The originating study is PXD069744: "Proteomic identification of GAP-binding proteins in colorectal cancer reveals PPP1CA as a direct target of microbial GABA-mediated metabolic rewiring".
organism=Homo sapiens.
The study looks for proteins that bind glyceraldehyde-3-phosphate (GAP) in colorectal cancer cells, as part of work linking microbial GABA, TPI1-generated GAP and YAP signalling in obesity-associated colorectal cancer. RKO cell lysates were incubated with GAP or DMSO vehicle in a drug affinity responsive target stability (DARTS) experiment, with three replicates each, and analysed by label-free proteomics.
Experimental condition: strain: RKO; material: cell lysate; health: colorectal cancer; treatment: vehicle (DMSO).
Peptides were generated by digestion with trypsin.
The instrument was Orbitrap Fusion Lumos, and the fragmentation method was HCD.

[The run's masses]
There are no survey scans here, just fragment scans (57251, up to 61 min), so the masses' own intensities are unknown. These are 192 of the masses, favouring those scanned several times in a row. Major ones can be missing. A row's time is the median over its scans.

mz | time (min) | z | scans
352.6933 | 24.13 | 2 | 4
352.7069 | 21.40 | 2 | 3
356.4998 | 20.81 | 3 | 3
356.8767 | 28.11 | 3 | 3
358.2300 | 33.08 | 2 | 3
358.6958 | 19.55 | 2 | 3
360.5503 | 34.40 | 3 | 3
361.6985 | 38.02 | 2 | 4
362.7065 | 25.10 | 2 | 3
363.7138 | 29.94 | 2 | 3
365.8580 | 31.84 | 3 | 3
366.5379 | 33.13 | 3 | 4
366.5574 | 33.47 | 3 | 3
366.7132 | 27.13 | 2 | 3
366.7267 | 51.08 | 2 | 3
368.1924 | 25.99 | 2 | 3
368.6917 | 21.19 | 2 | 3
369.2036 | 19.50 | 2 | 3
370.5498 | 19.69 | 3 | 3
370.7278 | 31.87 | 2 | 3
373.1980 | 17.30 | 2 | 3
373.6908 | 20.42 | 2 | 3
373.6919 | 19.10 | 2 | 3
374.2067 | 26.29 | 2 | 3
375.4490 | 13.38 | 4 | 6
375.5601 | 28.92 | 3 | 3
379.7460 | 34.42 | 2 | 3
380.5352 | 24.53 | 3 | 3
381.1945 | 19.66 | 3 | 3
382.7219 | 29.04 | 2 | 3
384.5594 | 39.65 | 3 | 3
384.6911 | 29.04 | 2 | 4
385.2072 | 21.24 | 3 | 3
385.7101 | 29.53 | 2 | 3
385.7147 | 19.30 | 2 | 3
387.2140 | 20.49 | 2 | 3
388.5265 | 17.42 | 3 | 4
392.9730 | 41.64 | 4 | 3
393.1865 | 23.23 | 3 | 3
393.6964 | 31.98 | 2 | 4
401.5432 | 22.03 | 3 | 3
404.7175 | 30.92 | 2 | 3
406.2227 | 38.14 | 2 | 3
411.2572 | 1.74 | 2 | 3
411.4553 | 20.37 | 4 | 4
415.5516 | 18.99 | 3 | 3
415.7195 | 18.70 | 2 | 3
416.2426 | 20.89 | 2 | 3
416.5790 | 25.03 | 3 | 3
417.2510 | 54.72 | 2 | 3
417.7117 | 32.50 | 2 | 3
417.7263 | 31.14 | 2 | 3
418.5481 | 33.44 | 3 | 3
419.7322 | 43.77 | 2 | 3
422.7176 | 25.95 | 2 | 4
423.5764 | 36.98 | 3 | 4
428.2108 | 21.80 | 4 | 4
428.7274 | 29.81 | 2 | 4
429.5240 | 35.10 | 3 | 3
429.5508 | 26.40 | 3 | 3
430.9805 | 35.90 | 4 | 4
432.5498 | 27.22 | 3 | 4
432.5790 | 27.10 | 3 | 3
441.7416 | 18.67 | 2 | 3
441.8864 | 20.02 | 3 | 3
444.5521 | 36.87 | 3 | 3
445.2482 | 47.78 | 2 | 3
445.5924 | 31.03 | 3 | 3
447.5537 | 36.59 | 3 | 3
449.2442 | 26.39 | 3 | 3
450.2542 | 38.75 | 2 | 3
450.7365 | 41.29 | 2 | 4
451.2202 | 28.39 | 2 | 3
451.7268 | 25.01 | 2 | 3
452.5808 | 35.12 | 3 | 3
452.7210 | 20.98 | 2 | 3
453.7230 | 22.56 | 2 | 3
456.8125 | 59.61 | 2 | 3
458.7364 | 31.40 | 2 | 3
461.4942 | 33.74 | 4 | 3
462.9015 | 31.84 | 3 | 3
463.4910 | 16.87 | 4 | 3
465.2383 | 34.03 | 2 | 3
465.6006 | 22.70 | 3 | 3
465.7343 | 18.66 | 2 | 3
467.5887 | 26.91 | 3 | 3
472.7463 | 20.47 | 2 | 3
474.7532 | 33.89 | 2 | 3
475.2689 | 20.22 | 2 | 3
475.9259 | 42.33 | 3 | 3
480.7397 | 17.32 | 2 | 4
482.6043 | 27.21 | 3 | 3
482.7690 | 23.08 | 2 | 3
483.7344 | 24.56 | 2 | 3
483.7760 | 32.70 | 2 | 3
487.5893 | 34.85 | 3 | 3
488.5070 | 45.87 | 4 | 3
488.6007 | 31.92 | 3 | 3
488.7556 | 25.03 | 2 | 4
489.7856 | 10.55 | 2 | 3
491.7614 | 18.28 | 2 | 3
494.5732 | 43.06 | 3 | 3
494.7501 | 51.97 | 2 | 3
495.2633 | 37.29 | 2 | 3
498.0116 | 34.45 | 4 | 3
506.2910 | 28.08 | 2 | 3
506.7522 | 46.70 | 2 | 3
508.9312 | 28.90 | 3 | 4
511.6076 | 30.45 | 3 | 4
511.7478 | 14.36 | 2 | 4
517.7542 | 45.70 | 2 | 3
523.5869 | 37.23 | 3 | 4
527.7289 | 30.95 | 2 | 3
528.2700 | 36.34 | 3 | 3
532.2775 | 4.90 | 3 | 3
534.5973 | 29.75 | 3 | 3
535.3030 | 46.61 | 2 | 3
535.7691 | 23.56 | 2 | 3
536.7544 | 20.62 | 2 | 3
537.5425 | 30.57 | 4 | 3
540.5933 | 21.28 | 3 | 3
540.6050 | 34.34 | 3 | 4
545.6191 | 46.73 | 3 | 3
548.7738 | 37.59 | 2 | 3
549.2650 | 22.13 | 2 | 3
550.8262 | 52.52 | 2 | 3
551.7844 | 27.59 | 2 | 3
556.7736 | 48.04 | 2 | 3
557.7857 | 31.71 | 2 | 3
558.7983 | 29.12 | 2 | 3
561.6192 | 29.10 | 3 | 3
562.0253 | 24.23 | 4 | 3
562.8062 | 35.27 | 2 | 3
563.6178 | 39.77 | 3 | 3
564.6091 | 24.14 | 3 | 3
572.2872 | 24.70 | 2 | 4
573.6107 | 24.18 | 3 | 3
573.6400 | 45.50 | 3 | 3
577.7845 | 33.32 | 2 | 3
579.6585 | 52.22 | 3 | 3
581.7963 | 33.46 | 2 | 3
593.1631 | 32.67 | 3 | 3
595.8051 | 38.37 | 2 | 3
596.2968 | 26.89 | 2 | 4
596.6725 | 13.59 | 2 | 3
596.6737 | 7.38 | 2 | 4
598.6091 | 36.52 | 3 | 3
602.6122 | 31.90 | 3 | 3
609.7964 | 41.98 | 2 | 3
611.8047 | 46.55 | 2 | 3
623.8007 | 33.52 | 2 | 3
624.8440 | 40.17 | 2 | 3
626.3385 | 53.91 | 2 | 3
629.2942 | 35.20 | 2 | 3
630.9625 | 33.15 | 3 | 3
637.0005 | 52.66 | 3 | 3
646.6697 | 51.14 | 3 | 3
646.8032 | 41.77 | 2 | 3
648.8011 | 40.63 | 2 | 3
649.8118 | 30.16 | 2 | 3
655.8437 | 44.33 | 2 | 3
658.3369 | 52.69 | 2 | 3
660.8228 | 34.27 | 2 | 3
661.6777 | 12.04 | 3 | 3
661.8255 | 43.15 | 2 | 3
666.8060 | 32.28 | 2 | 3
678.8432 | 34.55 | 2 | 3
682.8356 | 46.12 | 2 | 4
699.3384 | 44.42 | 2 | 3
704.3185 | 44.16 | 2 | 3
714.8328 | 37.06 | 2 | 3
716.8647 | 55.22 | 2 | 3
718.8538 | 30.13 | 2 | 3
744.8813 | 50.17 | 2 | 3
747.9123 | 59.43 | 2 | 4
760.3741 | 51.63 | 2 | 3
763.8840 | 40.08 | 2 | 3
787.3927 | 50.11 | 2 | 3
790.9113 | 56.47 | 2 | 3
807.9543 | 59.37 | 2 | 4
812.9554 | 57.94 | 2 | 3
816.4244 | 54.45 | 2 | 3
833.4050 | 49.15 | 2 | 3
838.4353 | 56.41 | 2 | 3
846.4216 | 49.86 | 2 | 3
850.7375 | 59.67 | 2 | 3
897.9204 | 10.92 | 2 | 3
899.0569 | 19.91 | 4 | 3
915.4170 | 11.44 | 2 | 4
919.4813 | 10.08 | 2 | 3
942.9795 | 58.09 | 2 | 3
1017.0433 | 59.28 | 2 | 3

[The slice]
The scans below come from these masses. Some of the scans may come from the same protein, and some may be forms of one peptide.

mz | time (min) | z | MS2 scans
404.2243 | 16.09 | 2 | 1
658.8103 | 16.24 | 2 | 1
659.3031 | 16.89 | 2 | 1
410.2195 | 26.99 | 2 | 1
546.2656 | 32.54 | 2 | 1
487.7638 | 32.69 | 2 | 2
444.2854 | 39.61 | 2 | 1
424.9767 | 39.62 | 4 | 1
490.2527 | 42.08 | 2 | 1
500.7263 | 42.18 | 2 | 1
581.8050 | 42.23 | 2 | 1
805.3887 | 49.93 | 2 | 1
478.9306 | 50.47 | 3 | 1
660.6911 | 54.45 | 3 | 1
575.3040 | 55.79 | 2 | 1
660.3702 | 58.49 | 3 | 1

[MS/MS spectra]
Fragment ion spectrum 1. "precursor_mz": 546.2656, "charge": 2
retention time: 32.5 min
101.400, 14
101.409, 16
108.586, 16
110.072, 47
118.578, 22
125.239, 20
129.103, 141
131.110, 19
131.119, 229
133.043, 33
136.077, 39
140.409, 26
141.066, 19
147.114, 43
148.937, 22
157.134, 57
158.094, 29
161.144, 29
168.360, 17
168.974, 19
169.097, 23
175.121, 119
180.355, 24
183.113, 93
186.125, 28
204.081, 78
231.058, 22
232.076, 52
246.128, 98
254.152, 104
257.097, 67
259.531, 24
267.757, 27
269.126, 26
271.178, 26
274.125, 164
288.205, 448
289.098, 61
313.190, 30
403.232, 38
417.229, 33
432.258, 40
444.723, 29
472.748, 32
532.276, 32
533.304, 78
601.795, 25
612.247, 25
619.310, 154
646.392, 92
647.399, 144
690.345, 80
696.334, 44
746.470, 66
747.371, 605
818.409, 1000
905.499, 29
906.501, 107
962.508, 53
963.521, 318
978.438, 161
Ranked matches:
1. LC[Carbamidomethyl]AGASEDIR (99%)
Annotated peaks: immonium C(cam) at 133.043, y1-NH3 at 158.094, y1 at 175.121, int(C[Carbamidomethyl]A-CO) at 204.081, int(C[Carbamidomethyl]A) at 232.076, a2 at 246.128, y2-NH3 at 271.178, b2 at 274.125, y2 at 288.205, int(C[Carbamidomethyl]AG) at 289.098, y3 at 403.232, y4 at 532.276, y5 at 619.310, y6 at 690.345, y7 at 747.371, y8 at 818.409, y9 at 978.438

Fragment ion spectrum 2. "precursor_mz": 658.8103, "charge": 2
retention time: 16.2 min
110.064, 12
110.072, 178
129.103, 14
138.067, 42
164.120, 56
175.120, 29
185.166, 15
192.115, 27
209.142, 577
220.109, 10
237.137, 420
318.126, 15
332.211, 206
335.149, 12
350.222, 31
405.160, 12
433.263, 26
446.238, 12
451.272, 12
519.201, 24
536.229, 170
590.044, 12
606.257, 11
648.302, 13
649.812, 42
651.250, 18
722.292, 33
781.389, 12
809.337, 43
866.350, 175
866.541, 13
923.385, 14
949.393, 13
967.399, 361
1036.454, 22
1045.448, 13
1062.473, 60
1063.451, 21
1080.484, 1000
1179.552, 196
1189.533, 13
Ranked matches:
1. HVLTGSADNSC[Carbamidomethyl]R (99%)
Annotated peaks: immonium H at 110.072, y1 at 175.120, a2 at 209.142, b2 at 237.137, y2-NH3 at 318.126, b3-H2O at 332.211, y2 at 335.149, b3 at 350.222, b4-H2O at 433.263, b4 at 451.272, y4-NH3 at 519.201, y4 at 536.229, y5 at 651.250, y6 at 722.292, b8 at 781.389, y8 at 866.350, y9-H2O at 949.393, y9 at 967.399, y10-H2O at 1062.473, y10-NH3 at 1063.451, y10 at 1080.484, y11 at 1179.552

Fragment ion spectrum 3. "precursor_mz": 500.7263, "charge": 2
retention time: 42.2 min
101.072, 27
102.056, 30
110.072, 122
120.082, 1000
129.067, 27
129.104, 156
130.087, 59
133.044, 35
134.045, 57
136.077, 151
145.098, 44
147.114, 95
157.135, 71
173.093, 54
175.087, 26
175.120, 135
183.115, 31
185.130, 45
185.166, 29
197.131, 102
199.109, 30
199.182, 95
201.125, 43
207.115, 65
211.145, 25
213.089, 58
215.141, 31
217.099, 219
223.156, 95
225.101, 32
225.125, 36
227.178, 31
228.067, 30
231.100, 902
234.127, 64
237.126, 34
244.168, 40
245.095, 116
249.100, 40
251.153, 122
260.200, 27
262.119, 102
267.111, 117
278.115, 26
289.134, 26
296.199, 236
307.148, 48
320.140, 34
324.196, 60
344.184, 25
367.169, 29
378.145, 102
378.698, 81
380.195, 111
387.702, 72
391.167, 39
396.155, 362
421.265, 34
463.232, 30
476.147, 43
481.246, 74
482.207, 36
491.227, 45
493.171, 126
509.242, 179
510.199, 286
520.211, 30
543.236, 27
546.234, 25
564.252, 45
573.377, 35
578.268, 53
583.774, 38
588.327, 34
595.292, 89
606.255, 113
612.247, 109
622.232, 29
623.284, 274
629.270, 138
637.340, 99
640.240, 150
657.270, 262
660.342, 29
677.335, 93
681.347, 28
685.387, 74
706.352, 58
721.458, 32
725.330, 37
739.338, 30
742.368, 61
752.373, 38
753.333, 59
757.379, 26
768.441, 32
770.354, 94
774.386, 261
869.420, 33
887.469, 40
Ranked matches:
1. FNEEHIPD (98%)
Annotated peaks: immonium E at 102.056, immonium H at 110.072, immonium F at 120.082, y1 at 134.045, y2-H2O at 213.089, y2 at 231.100, a2 at 234.127, b2-NH3 at 245.095, b2 at 262.119, y3 at 344.184, int(EEH-H2O) at 378.145, int(EHI) at 380.195, b3 at 391.167, int(EEH) at 396.155, y4-H2O at 463.232, y4 at 481.246, int(EEHI) at 509.242, int(NEEH) at 510.199, b4 at 520.211, b5-NH3 at 640.240, b5 at 657.270, y6 at 739.338, b6-NH3 at 753.333, b6 at 770.354

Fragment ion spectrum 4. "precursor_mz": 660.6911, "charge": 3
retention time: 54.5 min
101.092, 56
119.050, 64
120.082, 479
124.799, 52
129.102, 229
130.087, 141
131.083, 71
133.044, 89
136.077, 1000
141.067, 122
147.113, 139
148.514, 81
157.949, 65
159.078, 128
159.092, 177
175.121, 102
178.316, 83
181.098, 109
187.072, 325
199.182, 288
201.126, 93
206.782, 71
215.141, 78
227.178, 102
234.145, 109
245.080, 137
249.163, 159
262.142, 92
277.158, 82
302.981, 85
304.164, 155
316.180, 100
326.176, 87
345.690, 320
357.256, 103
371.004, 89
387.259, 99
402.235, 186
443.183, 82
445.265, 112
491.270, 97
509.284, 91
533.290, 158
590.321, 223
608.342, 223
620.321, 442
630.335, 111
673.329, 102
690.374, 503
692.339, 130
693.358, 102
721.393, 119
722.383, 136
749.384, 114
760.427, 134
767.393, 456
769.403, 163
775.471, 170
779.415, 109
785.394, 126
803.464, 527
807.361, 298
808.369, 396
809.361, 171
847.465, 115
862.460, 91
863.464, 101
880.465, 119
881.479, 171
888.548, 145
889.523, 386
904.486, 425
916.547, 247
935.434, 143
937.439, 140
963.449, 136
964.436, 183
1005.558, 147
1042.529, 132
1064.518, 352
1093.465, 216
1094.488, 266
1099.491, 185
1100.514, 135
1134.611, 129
Ranked matches:
1. HRPQ[Deamidated]VAIIC[Carbamidomethyl]GSGLGGLTDK (90%)
Annotated peaks: y1-H2O at 129.102, y1-NH3 at 130.087, immonium C(cam) at 133.044, y1 at 147.113, y2 at 262.142, int(PQ[Deamidated]V) at 326.176, b6++ at 345.690, b7++ at 402.235, y5 at 533.290, y6 at 590.321, b12-H2O++ at 630.335, b6 at 690.374, y15-NH3++ at 722.383, y8 at 760.427, a7 at 775.471, b7 at 803.464, y9 at 847.465, a8 at 888.548, y10 at 904.486, b8 at 916.547, y11 at 1064.518

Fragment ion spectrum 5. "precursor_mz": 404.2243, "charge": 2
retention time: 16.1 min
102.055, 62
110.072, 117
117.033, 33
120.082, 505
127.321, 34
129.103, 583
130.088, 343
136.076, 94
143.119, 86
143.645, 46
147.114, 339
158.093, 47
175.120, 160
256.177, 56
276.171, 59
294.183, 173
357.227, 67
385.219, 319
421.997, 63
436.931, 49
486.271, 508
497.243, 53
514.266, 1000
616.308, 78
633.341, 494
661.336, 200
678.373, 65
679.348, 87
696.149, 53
Ranked matches:
1. KQGAQ[Deamidated]FK (35%)
2. KQ[Deamidated]GAQFK (30%)
3. KAEQGFK (30%)
Annotated peaks (first sequence): immonium F at 120.082, y1-H2O at 129.103, y1-NH3 at 130.088, y1 at 147.114, y2-H2O at 276.171, y2 at 294.183, a4 at 357.227, b4 at 385.219, a5 at 486.271, b5-NH3 at 497.243, b5 at 514.266, a6 at 633.341, b6 at 661.336, y6 at 679.348

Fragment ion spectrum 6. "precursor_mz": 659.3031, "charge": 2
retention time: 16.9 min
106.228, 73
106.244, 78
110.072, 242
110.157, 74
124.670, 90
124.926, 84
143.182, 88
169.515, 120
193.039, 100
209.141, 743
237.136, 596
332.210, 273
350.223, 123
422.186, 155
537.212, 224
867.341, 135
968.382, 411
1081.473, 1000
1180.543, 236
Against scan 2, the neutral mass is about 0.99 Da heavier. Recurring here: scan 2's b2 and b3. Moved by the same mass: that scan's y4 to 537.212, y8 to 867.341, y9 to 968.382, y10 to 1081.473, y11 to 1180.543.
Ranked matches:
1. HVLTGSADN[Deamidated]SC[Carbamidomethyl]R (99%)
Annotated peaks: immonium H at 110.072, a2 at 209.141, b2 at 237.136, b3-H2O at 332.210, b3 at 350.223, y3 at 422.186, y4 at 537.212, y8 at 867.341, y9 at 968.382, y10 at 1081.473, y11 at 1180.543

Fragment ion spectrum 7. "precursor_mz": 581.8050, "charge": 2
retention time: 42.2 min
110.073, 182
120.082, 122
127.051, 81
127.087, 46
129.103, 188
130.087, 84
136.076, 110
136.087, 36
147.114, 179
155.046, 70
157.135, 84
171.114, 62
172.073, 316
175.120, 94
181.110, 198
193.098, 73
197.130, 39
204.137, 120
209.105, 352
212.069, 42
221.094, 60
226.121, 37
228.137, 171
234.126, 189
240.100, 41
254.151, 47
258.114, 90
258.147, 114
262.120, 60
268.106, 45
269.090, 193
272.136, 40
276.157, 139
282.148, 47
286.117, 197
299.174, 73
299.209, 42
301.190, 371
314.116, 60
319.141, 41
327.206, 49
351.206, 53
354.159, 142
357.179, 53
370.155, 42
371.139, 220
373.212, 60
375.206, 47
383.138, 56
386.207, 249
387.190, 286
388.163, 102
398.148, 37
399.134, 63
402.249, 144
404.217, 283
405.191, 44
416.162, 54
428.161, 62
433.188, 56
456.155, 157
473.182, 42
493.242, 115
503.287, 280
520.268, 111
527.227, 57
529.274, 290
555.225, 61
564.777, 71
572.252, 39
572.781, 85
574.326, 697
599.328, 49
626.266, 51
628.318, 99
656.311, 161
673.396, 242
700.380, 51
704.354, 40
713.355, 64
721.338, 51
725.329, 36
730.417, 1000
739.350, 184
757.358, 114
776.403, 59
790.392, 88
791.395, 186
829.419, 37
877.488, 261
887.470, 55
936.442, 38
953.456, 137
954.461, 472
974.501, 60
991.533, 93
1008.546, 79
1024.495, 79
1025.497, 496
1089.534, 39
Ranked matches:
1. GNNFGVAVQEK (99%)
Annotated peaks: immonium F at 120.082, y1-H2O at 129.103, y1-NH3 at 130.087, y1 at 147.114, b2-NH3 at 155.046, b2 at 172.073, int(GVA) at 228.137, y2-H2O at 258.147, b3-H2O at 268.106, b3-NH3 at 269.090, y2 at 276.157, b3 at 286.117, int(AVQ) at 299.174, int(NFG) at 319.141, int(GVAV) at 327.206, int(VQE) at 357.179, int(FGVA) at 375.206, y3-H2O at 386.207, y3-NH3 at 387.190, y3 at 404.217, a4 at 405.191, b4-NH3 at 416.162, b4 at 433.188, b5-NH3 at 473.182, y4 at 503.287, b6-NH3 at 572.252, y5 at 574.326, y6 at 673.396, y7 at 730.417, y8 at 877.488, y9-NH3 at 974.501, y9 at 991.533

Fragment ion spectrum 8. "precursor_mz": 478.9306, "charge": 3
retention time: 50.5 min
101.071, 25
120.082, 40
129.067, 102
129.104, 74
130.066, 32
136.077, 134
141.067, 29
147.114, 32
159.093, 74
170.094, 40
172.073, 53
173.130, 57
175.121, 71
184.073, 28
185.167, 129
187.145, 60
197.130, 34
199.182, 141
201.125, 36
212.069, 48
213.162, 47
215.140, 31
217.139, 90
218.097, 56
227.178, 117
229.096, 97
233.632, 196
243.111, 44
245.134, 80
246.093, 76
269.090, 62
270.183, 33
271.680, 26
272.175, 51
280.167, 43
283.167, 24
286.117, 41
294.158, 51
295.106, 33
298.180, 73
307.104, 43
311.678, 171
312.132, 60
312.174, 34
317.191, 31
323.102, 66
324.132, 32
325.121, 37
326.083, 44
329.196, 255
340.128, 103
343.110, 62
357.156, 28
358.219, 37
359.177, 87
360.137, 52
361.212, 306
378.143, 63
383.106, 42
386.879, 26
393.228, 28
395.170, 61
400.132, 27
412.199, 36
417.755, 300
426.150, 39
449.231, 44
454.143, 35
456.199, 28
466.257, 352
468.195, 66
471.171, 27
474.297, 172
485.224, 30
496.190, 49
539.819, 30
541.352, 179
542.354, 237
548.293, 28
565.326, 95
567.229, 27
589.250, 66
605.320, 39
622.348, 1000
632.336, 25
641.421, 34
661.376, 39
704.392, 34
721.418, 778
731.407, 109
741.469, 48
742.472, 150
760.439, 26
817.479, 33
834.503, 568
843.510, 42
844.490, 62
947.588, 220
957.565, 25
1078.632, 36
Ranked matches:
1. AGNNMLLVGVHGPR (99%)
Annotated peaks: a2 at 101.071, b2 at 129.067, int(GN) at 172.073, y1 at 175.121, int(LV-CO) at 185.167, int(LL-CO) at 199.182, int(LV) at 213.162, int(ML-CO) at 217.139, int(NM-CO) at 218.097, int(LL) at 227.178, int(NN) at 229.096, y4++ at 233.632, b3 at 243.111, int(ML) at 245.134, int(NM) at 246.093, int(LVG) at 270.183, y2 at 272.175, y5++ at 283.167, int(GNN) at 286.117, int(GVH) at 294.158, y6++ at 311.678, y3-NH3 at 312.174, y3 at 329.196, b4-NH3 at 340.128, b4 at 357.156, int(MLL) at 358.219, int(NML) at 359.177, int(NNM) at 360.137, y7++ at 361.212, int(VGVH) at 393.228, y8++ at 417.755, y4-NH3 at 449.231, y4 at 466.257, b5-NH3 at 471.171, y9++ at 474.297, y10++ at 539.819, y5 at 565.326, y6-NH3 at 605.320, y6 at 622.348, y7-NH3 at 704.392, y7 at 721.418, y8-NH3 at 817.479, y8 at 834.503, y9 at 947.588, y10 at 1078.632

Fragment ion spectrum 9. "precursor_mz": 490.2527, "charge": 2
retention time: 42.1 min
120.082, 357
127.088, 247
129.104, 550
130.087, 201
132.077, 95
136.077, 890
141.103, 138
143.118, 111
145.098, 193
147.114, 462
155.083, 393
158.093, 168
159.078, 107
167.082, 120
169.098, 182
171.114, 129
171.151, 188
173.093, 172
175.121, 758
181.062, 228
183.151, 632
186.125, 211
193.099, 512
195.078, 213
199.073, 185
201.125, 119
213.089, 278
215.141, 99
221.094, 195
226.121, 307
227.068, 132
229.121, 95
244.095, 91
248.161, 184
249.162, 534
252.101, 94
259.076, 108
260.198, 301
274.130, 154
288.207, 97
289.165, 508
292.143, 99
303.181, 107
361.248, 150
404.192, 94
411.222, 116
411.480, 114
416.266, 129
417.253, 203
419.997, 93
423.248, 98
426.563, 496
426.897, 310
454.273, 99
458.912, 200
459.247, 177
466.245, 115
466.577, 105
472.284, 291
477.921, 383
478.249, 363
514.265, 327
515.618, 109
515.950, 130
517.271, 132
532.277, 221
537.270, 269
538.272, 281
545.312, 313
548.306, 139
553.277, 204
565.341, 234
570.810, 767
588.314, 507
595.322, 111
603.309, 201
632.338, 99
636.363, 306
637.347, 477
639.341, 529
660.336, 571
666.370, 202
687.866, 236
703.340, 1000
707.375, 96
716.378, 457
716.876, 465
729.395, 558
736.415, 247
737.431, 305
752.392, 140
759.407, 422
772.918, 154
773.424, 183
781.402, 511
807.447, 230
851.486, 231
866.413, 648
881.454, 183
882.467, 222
Ranked matches:
1. IYDALDNR (98%)
Annotated peaks: immonium Y at 136.077, y1-NH3 at 158.093, y1 at 175.121, a2 at 249.162, y2 at 289.165, y3 at 404.192, y4 at 517.271, y5 at 588.314, y6 at 703.340, y7 at 866.413

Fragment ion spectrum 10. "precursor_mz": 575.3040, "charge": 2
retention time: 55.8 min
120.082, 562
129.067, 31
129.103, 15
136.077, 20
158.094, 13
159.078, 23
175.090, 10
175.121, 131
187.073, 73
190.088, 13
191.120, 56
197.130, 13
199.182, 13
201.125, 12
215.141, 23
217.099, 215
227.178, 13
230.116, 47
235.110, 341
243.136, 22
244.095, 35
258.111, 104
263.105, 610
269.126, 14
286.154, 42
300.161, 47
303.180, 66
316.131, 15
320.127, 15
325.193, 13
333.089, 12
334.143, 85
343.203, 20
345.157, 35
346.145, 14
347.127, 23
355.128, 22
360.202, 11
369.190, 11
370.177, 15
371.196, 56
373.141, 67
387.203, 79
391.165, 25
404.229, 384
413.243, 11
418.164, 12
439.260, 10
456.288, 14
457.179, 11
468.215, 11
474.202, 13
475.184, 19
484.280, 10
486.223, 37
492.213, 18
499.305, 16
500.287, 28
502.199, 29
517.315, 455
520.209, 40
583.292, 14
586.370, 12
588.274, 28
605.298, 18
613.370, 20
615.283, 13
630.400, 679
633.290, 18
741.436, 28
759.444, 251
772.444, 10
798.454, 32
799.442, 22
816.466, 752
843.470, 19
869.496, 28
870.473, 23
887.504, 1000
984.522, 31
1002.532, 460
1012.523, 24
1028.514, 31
Ranked matches:
1. FDAGELITQR (99%)
Annotated peaks: immonium F at 120.082, int(AG) at 129.067, y1-NH3 at 158.094, int(DA-CO) at 159.078, y1 at 175.121, int(DA) at 187.073, int(IT-H2O) at 197.130, int(LI-CO) at 199.182, int(IT) at 215.141, int(LI) at 227.178, int(TQ) at 230.116, a2 at 235.110, int(EL) at 243.136, int(DAG) at 244.095, int(AGE) at 258.111, b2 at 263.105, y2-NH3 at 286.154, int(GEL) at 300.161, y2 at 303.180, b3-H2O at 316.131, int(ITQ-H2O) at 325.193, b3 at 334.143, int(ITQ) at 343.203, int(AGEL) at 371.196, int(DAGE) at 373.141, y3-NH3 at 387.203, b4 at 391.165, y3 at 404.229, int(GELI) at 413.243, int(LITQ) at 456.288, a5 at 492.213, y4-H2O at 499.305, y4-NH3 at 500.287, b5-H2O at 502.199, y4 at 517.315, b5 at 520.209, a6 at 605.298, y5-NH3 at 613.370, b6-H2O at 615.283, y5 at 630.400, b6 at 633.290, y6-H2O at 741.436, y6 at 759.444, y7-H2O at 798.454, y7-NH3 at 799.442, y7 at 816.466, y8-H2O at 869.496, y8-NH3 at 870.473, y8 at 887.504, y9-H2O at 984.522, y9 at 1002.532

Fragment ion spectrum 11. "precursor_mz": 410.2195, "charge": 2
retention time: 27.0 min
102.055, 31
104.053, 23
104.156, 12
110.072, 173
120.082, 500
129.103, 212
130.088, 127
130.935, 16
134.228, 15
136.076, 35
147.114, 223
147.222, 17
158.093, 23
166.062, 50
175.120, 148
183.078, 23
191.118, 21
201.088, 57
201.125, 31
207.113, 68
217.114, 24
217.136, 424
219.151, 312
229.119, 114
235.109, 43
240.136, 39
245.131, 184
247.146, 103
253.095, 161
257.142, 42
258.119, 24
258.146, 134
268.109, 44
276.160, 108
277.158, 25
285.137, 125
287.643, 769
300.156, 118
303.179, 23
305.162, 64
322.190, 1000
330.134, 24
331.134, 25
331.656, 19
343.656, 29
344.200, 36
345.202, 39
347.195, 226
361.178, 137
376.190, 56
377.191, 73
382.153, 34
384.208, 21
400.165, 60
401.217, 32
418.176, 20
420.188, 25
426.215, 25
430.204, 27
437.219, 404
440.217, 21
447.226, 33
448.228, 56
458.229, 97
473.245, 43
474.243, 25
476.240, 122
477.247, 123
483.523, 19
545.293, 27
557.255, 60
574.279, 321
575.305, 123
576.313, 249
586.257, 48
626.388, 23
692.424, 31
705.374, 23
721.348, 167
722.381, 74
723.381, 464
Ranked matches:
1. PFVEAEK (99%)
Annotated peaks: immonium E at 102.055, immonium F at 120.082, y1-H2O at 129.103, y1-NH3 at 130.088, y1 at 147.114, a2 at 217.136, b2 at 245.131, y2-H2O at 258.146, y2 at 276.160, int(VEA) at 300.156, int(EAE) at 330.134, b3 at 344.200, y3 at 347.195, int(FVE) at 376.190, precursor-H2O++ at 401.217, int(FVEA) at 447.226, y4-H2O at 458.229, b4 at 473.245, y4 at 476.240, y5 at 575.305, y6 at 722.381

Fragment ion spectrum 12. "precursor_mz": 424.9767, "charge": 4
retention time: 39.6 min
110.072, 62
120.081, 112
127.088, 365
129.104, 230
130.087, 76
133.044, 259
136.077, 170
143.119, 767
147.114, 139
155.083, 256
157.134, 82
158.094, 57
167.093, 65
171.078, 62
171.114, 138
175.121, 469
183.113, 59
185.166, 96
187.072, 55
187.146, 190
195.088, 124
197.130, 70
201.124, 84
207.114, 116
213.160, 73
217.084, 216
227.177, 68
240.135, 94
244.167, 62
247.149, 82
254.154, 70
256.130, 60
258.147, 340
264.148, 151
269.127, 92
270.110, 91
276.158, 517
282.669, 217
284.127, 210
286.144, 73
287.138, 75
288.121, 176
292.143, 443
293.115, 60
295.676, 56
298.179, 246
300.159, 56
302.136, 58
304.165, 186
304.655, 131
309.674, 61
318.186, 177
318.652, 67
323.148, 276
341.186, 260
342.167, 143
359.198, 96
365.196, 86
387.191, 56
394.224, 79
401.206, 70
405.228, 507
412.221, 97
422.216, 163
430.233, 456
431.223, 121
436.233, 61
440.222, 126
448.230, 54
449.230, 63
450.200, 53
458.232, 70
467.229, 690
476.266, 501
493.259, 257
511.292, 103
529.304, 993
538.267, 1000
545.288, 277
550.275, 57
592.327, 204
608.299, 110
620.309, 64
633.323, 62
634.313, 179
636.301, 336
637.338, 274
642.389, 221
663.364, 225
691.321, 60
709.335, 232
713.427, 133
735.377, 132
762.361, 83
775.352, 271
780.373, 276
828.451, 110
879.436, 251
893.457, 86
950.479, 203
Ranked matches:
1. GLGHQVATDALVAM[Carbamidomethyl]EK (70%)
Annotated peaks: immonium H at 110.072, y1-H2O at 129.104, y1-NH3 at 130.087, a2 at 143.119, y1 at 147.114, b2 at 171.114, y2-H2O at 258.147, int(ATD-H2O) at 270.110, y2 at 276.158, int(ATD) at 288.121, int(DAL) at 300.159, int(GHQ) at 323.148, b4 at 365.196, int(VATD) at 387.191, int(TDAL) at 401.206, int(GHQV) at 422.216, b9-H2O++ at 431.223, int(LGHQ) at 436.233, b9++ at 440.222, y8-H2O++ at 458.232, b10-NH3++ at 467.229, b5 at 493.259, b6 at 592.327, b7 at 663.364, y13++ at 735.377, b9 at 879.436, b10 at 950.479

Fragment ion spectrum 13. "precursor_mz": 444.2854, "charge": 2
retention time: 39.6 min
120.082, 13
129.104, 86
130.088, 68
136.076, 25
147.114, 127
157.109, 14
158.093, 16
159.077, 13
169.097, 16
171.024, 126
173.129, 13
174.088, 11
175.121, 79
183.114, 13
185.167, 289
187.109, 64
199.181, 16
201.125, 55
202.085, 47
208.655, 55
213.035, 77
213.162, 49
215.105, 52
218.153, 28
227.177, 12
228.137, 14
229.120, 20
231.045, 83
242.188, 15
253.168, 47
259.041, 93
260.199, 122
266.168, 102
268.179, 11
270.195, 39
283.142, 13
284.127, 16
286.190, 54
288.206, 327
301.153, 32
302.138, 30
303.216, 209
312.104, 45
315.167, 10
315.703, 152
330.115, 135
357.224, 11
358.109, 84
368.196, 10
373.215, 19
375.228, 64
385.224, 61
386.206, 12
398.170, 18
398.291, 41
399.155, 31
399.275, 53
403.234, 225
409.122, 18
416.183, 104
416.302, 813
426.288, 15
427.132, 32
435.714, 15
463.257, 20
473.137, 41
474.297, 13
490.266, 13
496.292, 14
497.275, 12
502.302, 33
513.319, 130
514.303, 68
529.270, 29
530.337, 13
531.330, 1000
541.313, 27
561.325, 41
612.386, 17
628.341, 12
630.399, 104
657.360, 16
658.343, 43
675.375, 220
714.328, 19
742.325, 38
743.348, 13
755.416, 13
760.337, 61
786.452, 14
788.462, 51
Ranked matches:
1. RISRSIR (80%)
2. RLRSLSR (10%)
Another sequence also explains some of the peaks.
Annotated peaks (first sequence): y1-H2O at 157.109, y1-NH3 at 158.093, y1 at 175.121, b2-NH3 at 253.168, y4++ at 266.168, b2 at 270.195, y2 at 288.206, b3 at 357.224, y3 at 375.228, b4-NH3 at 496.292, b4 at 513.319, y4-NH3 at 514.303, y4 at 531.330

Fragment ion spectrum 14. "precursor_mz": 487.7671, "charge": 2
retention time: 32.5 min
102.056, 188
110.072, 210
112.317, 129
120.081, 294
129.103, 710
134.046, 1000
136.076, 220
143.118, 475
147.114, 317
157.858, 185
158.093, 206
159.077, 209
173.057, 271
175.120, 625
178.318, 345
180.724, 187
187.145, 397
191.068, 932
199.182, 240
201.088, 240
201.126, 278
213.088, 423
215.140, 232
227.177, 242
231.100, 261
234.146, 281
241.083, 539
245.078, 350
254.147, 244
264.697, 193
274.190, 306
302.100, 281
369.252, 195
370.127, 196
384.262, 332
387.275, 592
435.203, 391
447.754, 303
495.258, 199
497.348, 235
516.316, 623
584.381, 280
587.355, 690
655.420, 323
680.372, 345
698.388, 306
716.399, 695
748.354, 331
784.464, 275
Ranked matches:
1. KAAIISAEGD (99%)
Annotated peaks: immonium E at 102.056, y1 at 134.046, y2-H2O at 173.057, y2 at 191.068, y3-H2O at 302.100, int(AAII) at 369.252, b4 at 384.262, b5 at 497.348, b6 at 584.381, b7 at 655.420, b8 at 784.464

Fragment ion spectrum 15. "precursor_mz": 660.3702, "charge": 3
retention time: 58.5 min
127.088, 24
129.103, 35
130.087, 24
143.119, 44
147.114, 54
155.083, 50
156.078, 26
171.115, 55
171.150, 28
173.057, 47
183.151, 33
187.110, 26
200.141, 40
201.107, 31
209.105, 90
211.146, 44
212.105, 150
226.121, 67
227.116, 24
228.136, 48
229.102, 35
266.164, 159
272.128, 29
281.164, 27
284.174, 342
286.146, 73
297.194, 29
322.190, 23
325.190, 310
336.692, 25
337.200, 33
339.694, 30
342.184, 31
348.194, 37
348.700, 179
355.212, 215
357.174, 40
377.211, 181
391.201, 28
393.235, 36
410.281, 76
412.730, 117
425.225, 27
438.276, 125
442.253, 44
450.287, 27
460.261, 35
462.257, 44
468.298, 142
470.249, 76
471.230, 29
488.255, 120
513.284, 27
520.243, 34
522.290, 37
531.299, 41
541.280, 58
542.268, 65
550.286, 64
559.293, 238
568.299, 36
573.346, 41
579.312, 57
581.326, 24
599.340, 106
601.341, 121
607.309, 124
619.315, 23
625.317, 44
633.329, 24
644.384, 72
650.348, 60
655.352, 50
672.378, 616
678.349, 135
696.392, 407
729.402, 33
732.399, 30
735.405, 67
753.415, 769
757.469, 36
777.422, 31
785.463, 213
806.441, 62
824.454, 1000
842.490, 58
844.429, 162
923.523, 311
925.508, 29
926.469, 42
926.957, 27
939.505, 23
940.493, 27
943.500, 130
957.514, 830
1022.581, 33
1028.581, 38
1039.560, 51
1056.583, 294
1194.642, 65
Ranked matches:
1. IPNIYAIGDVVAGPMLAHK (70%)
2. PINIYAIGDVVAGPMLAHK (25%)
Two adjacent residues could be the other way round.
Annotated peaks (first sequence): int(GP-CO) at 127.088, y1-H2O at 129.103, y1-NH3 at 130.087, int(IG-CO) at 143.119, y1 at 147.114, int(GP) at 155.083, int(IG) at 171.115, int(GD) at 173.057, a2 at 183.151, int(NI-CO) at 200.141, int(PM-CO) at 201.107, int(AH) at 209.105, b2 at 211.146, int(PN) at 212.105, int(AGP) at 226.121, int(NI) at 228.136, int(PM) at 229.102, y2-H2O at 266.164, int(GDV) at 272.128, y2 at 284.174, a3 at 297.194, int(LAH) at 322.190, b3 at 325.190, y3-H2O at 337.200, int(IYA) at 348.194, y6++ at 348.700, y3 at 355.212, y7++ at 377.211, int(NIY) at 391.201, a4 at 410.281, y8++ at 412.730, b4 at 438.276, y4-H2O at 450.287, y4 at 468.298, int(PNIY) at 488.255, int(PMLAH) at 550.286, int(PNIYA) at 559.293, a5 at 573.346, y5 at 599.340, b5 at 601.341, a6 at 644.384, b6-NH3 at 655.352, b6 at 672.378, y6 at 696.392, y7 at 753.415, a7 at 757.469, b7 at 785.463, y8 at 824.454, b8 at 842.490, y9 at 923.523, b9-H2O at 939.505, b9-NH3 at 940.493, b9 at 957.514, a10 at 1028.581, b10-NH3 at 1039.560, b10 at 1056.583, y12 at 1194.642

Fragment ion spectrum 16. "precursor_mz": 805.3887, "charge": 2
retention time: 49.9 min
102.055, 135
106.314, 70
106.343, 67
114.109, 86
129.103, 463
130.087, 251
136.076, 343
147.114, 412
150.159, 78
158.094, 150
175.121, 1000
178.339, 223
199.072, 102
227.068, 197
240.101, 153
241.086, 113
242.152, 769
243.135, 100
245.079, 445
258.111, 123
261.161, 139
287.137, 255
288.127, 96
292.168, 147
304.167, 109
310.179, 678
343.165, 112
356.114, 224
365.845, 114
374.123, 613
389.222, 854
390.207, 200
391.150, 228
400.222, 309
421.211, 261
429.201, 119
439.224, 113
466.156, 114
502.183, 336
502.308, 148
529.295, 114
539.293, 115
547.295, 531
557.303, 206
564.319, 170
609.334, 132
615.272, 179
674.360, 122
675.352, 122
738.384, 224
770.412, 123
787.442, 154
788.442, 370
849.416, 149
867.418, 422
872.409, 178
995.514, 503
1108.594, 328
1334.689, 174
Ranked matches:
1. [Formyl]-SEEQLKEEGIEYK (90%)
Annotated peaks: immonium E at 102.055, y1-H2O at 129.103, y1-NH3 at 130.087, immonium Y at 136.076, y1 at 147.114, b2-H2O at 227.068, b2 at 245.079, y2-H2O at 292.168, y2 at 310.179, b3-H2O at 356.114, b3 at 374.123, y3-H2O at 421.211, int(EEGI) at 429.201, y3 at 439.224, b4 at 502.183, y5 at 609.334, b5 at 615.272, y7 at 867.418, b7 at 872.409, y8 at 995.514, y9 at 1108.594

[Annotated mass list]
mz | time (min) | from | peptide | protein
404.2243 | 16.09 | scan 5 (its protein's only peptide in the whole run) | KQGAQ[Deamidated]FK (only a guess) | NUP98, if the peptide is right (rests on one peptide)
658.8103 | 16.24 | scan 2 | HVLTGSADNSC[Carbamidomethyl]R | EIF3I
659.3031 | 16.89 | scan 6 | HVLTGSADN[Deamidated]SC[Carbamidomethyl]R | EIF3I
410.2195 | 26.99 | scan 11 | PFVEAEK | HSPA4
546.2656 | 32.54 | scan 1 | LC[Carbamidomethyl]AGASEDIR | MYO6
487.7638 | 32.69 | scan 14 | KAAIISAEGD | PHB1
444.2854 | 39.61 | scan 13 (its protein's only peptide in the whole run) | RISRSIR (uncertain) | SFRP2, if the peptide is right (rests on one peptide)
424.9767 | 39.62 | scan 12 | GLGHQVATDALVAM[Carbamidomethyl]EK (uncertain) | RTCB, if the peptide is right
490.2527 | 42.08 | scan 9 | IYDALDNR | CDC16
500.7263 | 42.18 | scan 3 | FNEEHIPD | FLNA
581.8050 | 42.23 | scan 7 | GNNFGVAVQEK | PSME1
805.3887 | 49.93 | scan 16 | [Formyl]-SEEQLKEEGIEYK | DLD
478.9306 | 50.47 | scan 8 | AGNNMLLVGVHGPR | FLNA
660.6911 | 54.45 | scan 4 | HRPQ[Deamidated]VAIIC[Carbamidomethyl]GSGLGGLTDK | PNP
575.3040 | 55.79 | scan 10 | FDAGELITQR | PHB1
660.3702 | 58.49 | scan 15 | IPNIYAIGDVVAGPMLAHK (uncertain) | DLD, if the peptide is right

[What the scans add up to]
- Scans 3 and 8: 2 peptides of Filamin-A (FLNA, P21333). These scans cover residues 2311-2318 and 2585-2598 of its 2647 residues.
- Scans 10 and 14: 2 peptides of Prohibitin 1 (PHB1, P35232). These scans cover residues 134-143 and 208-217 of its 272 residues.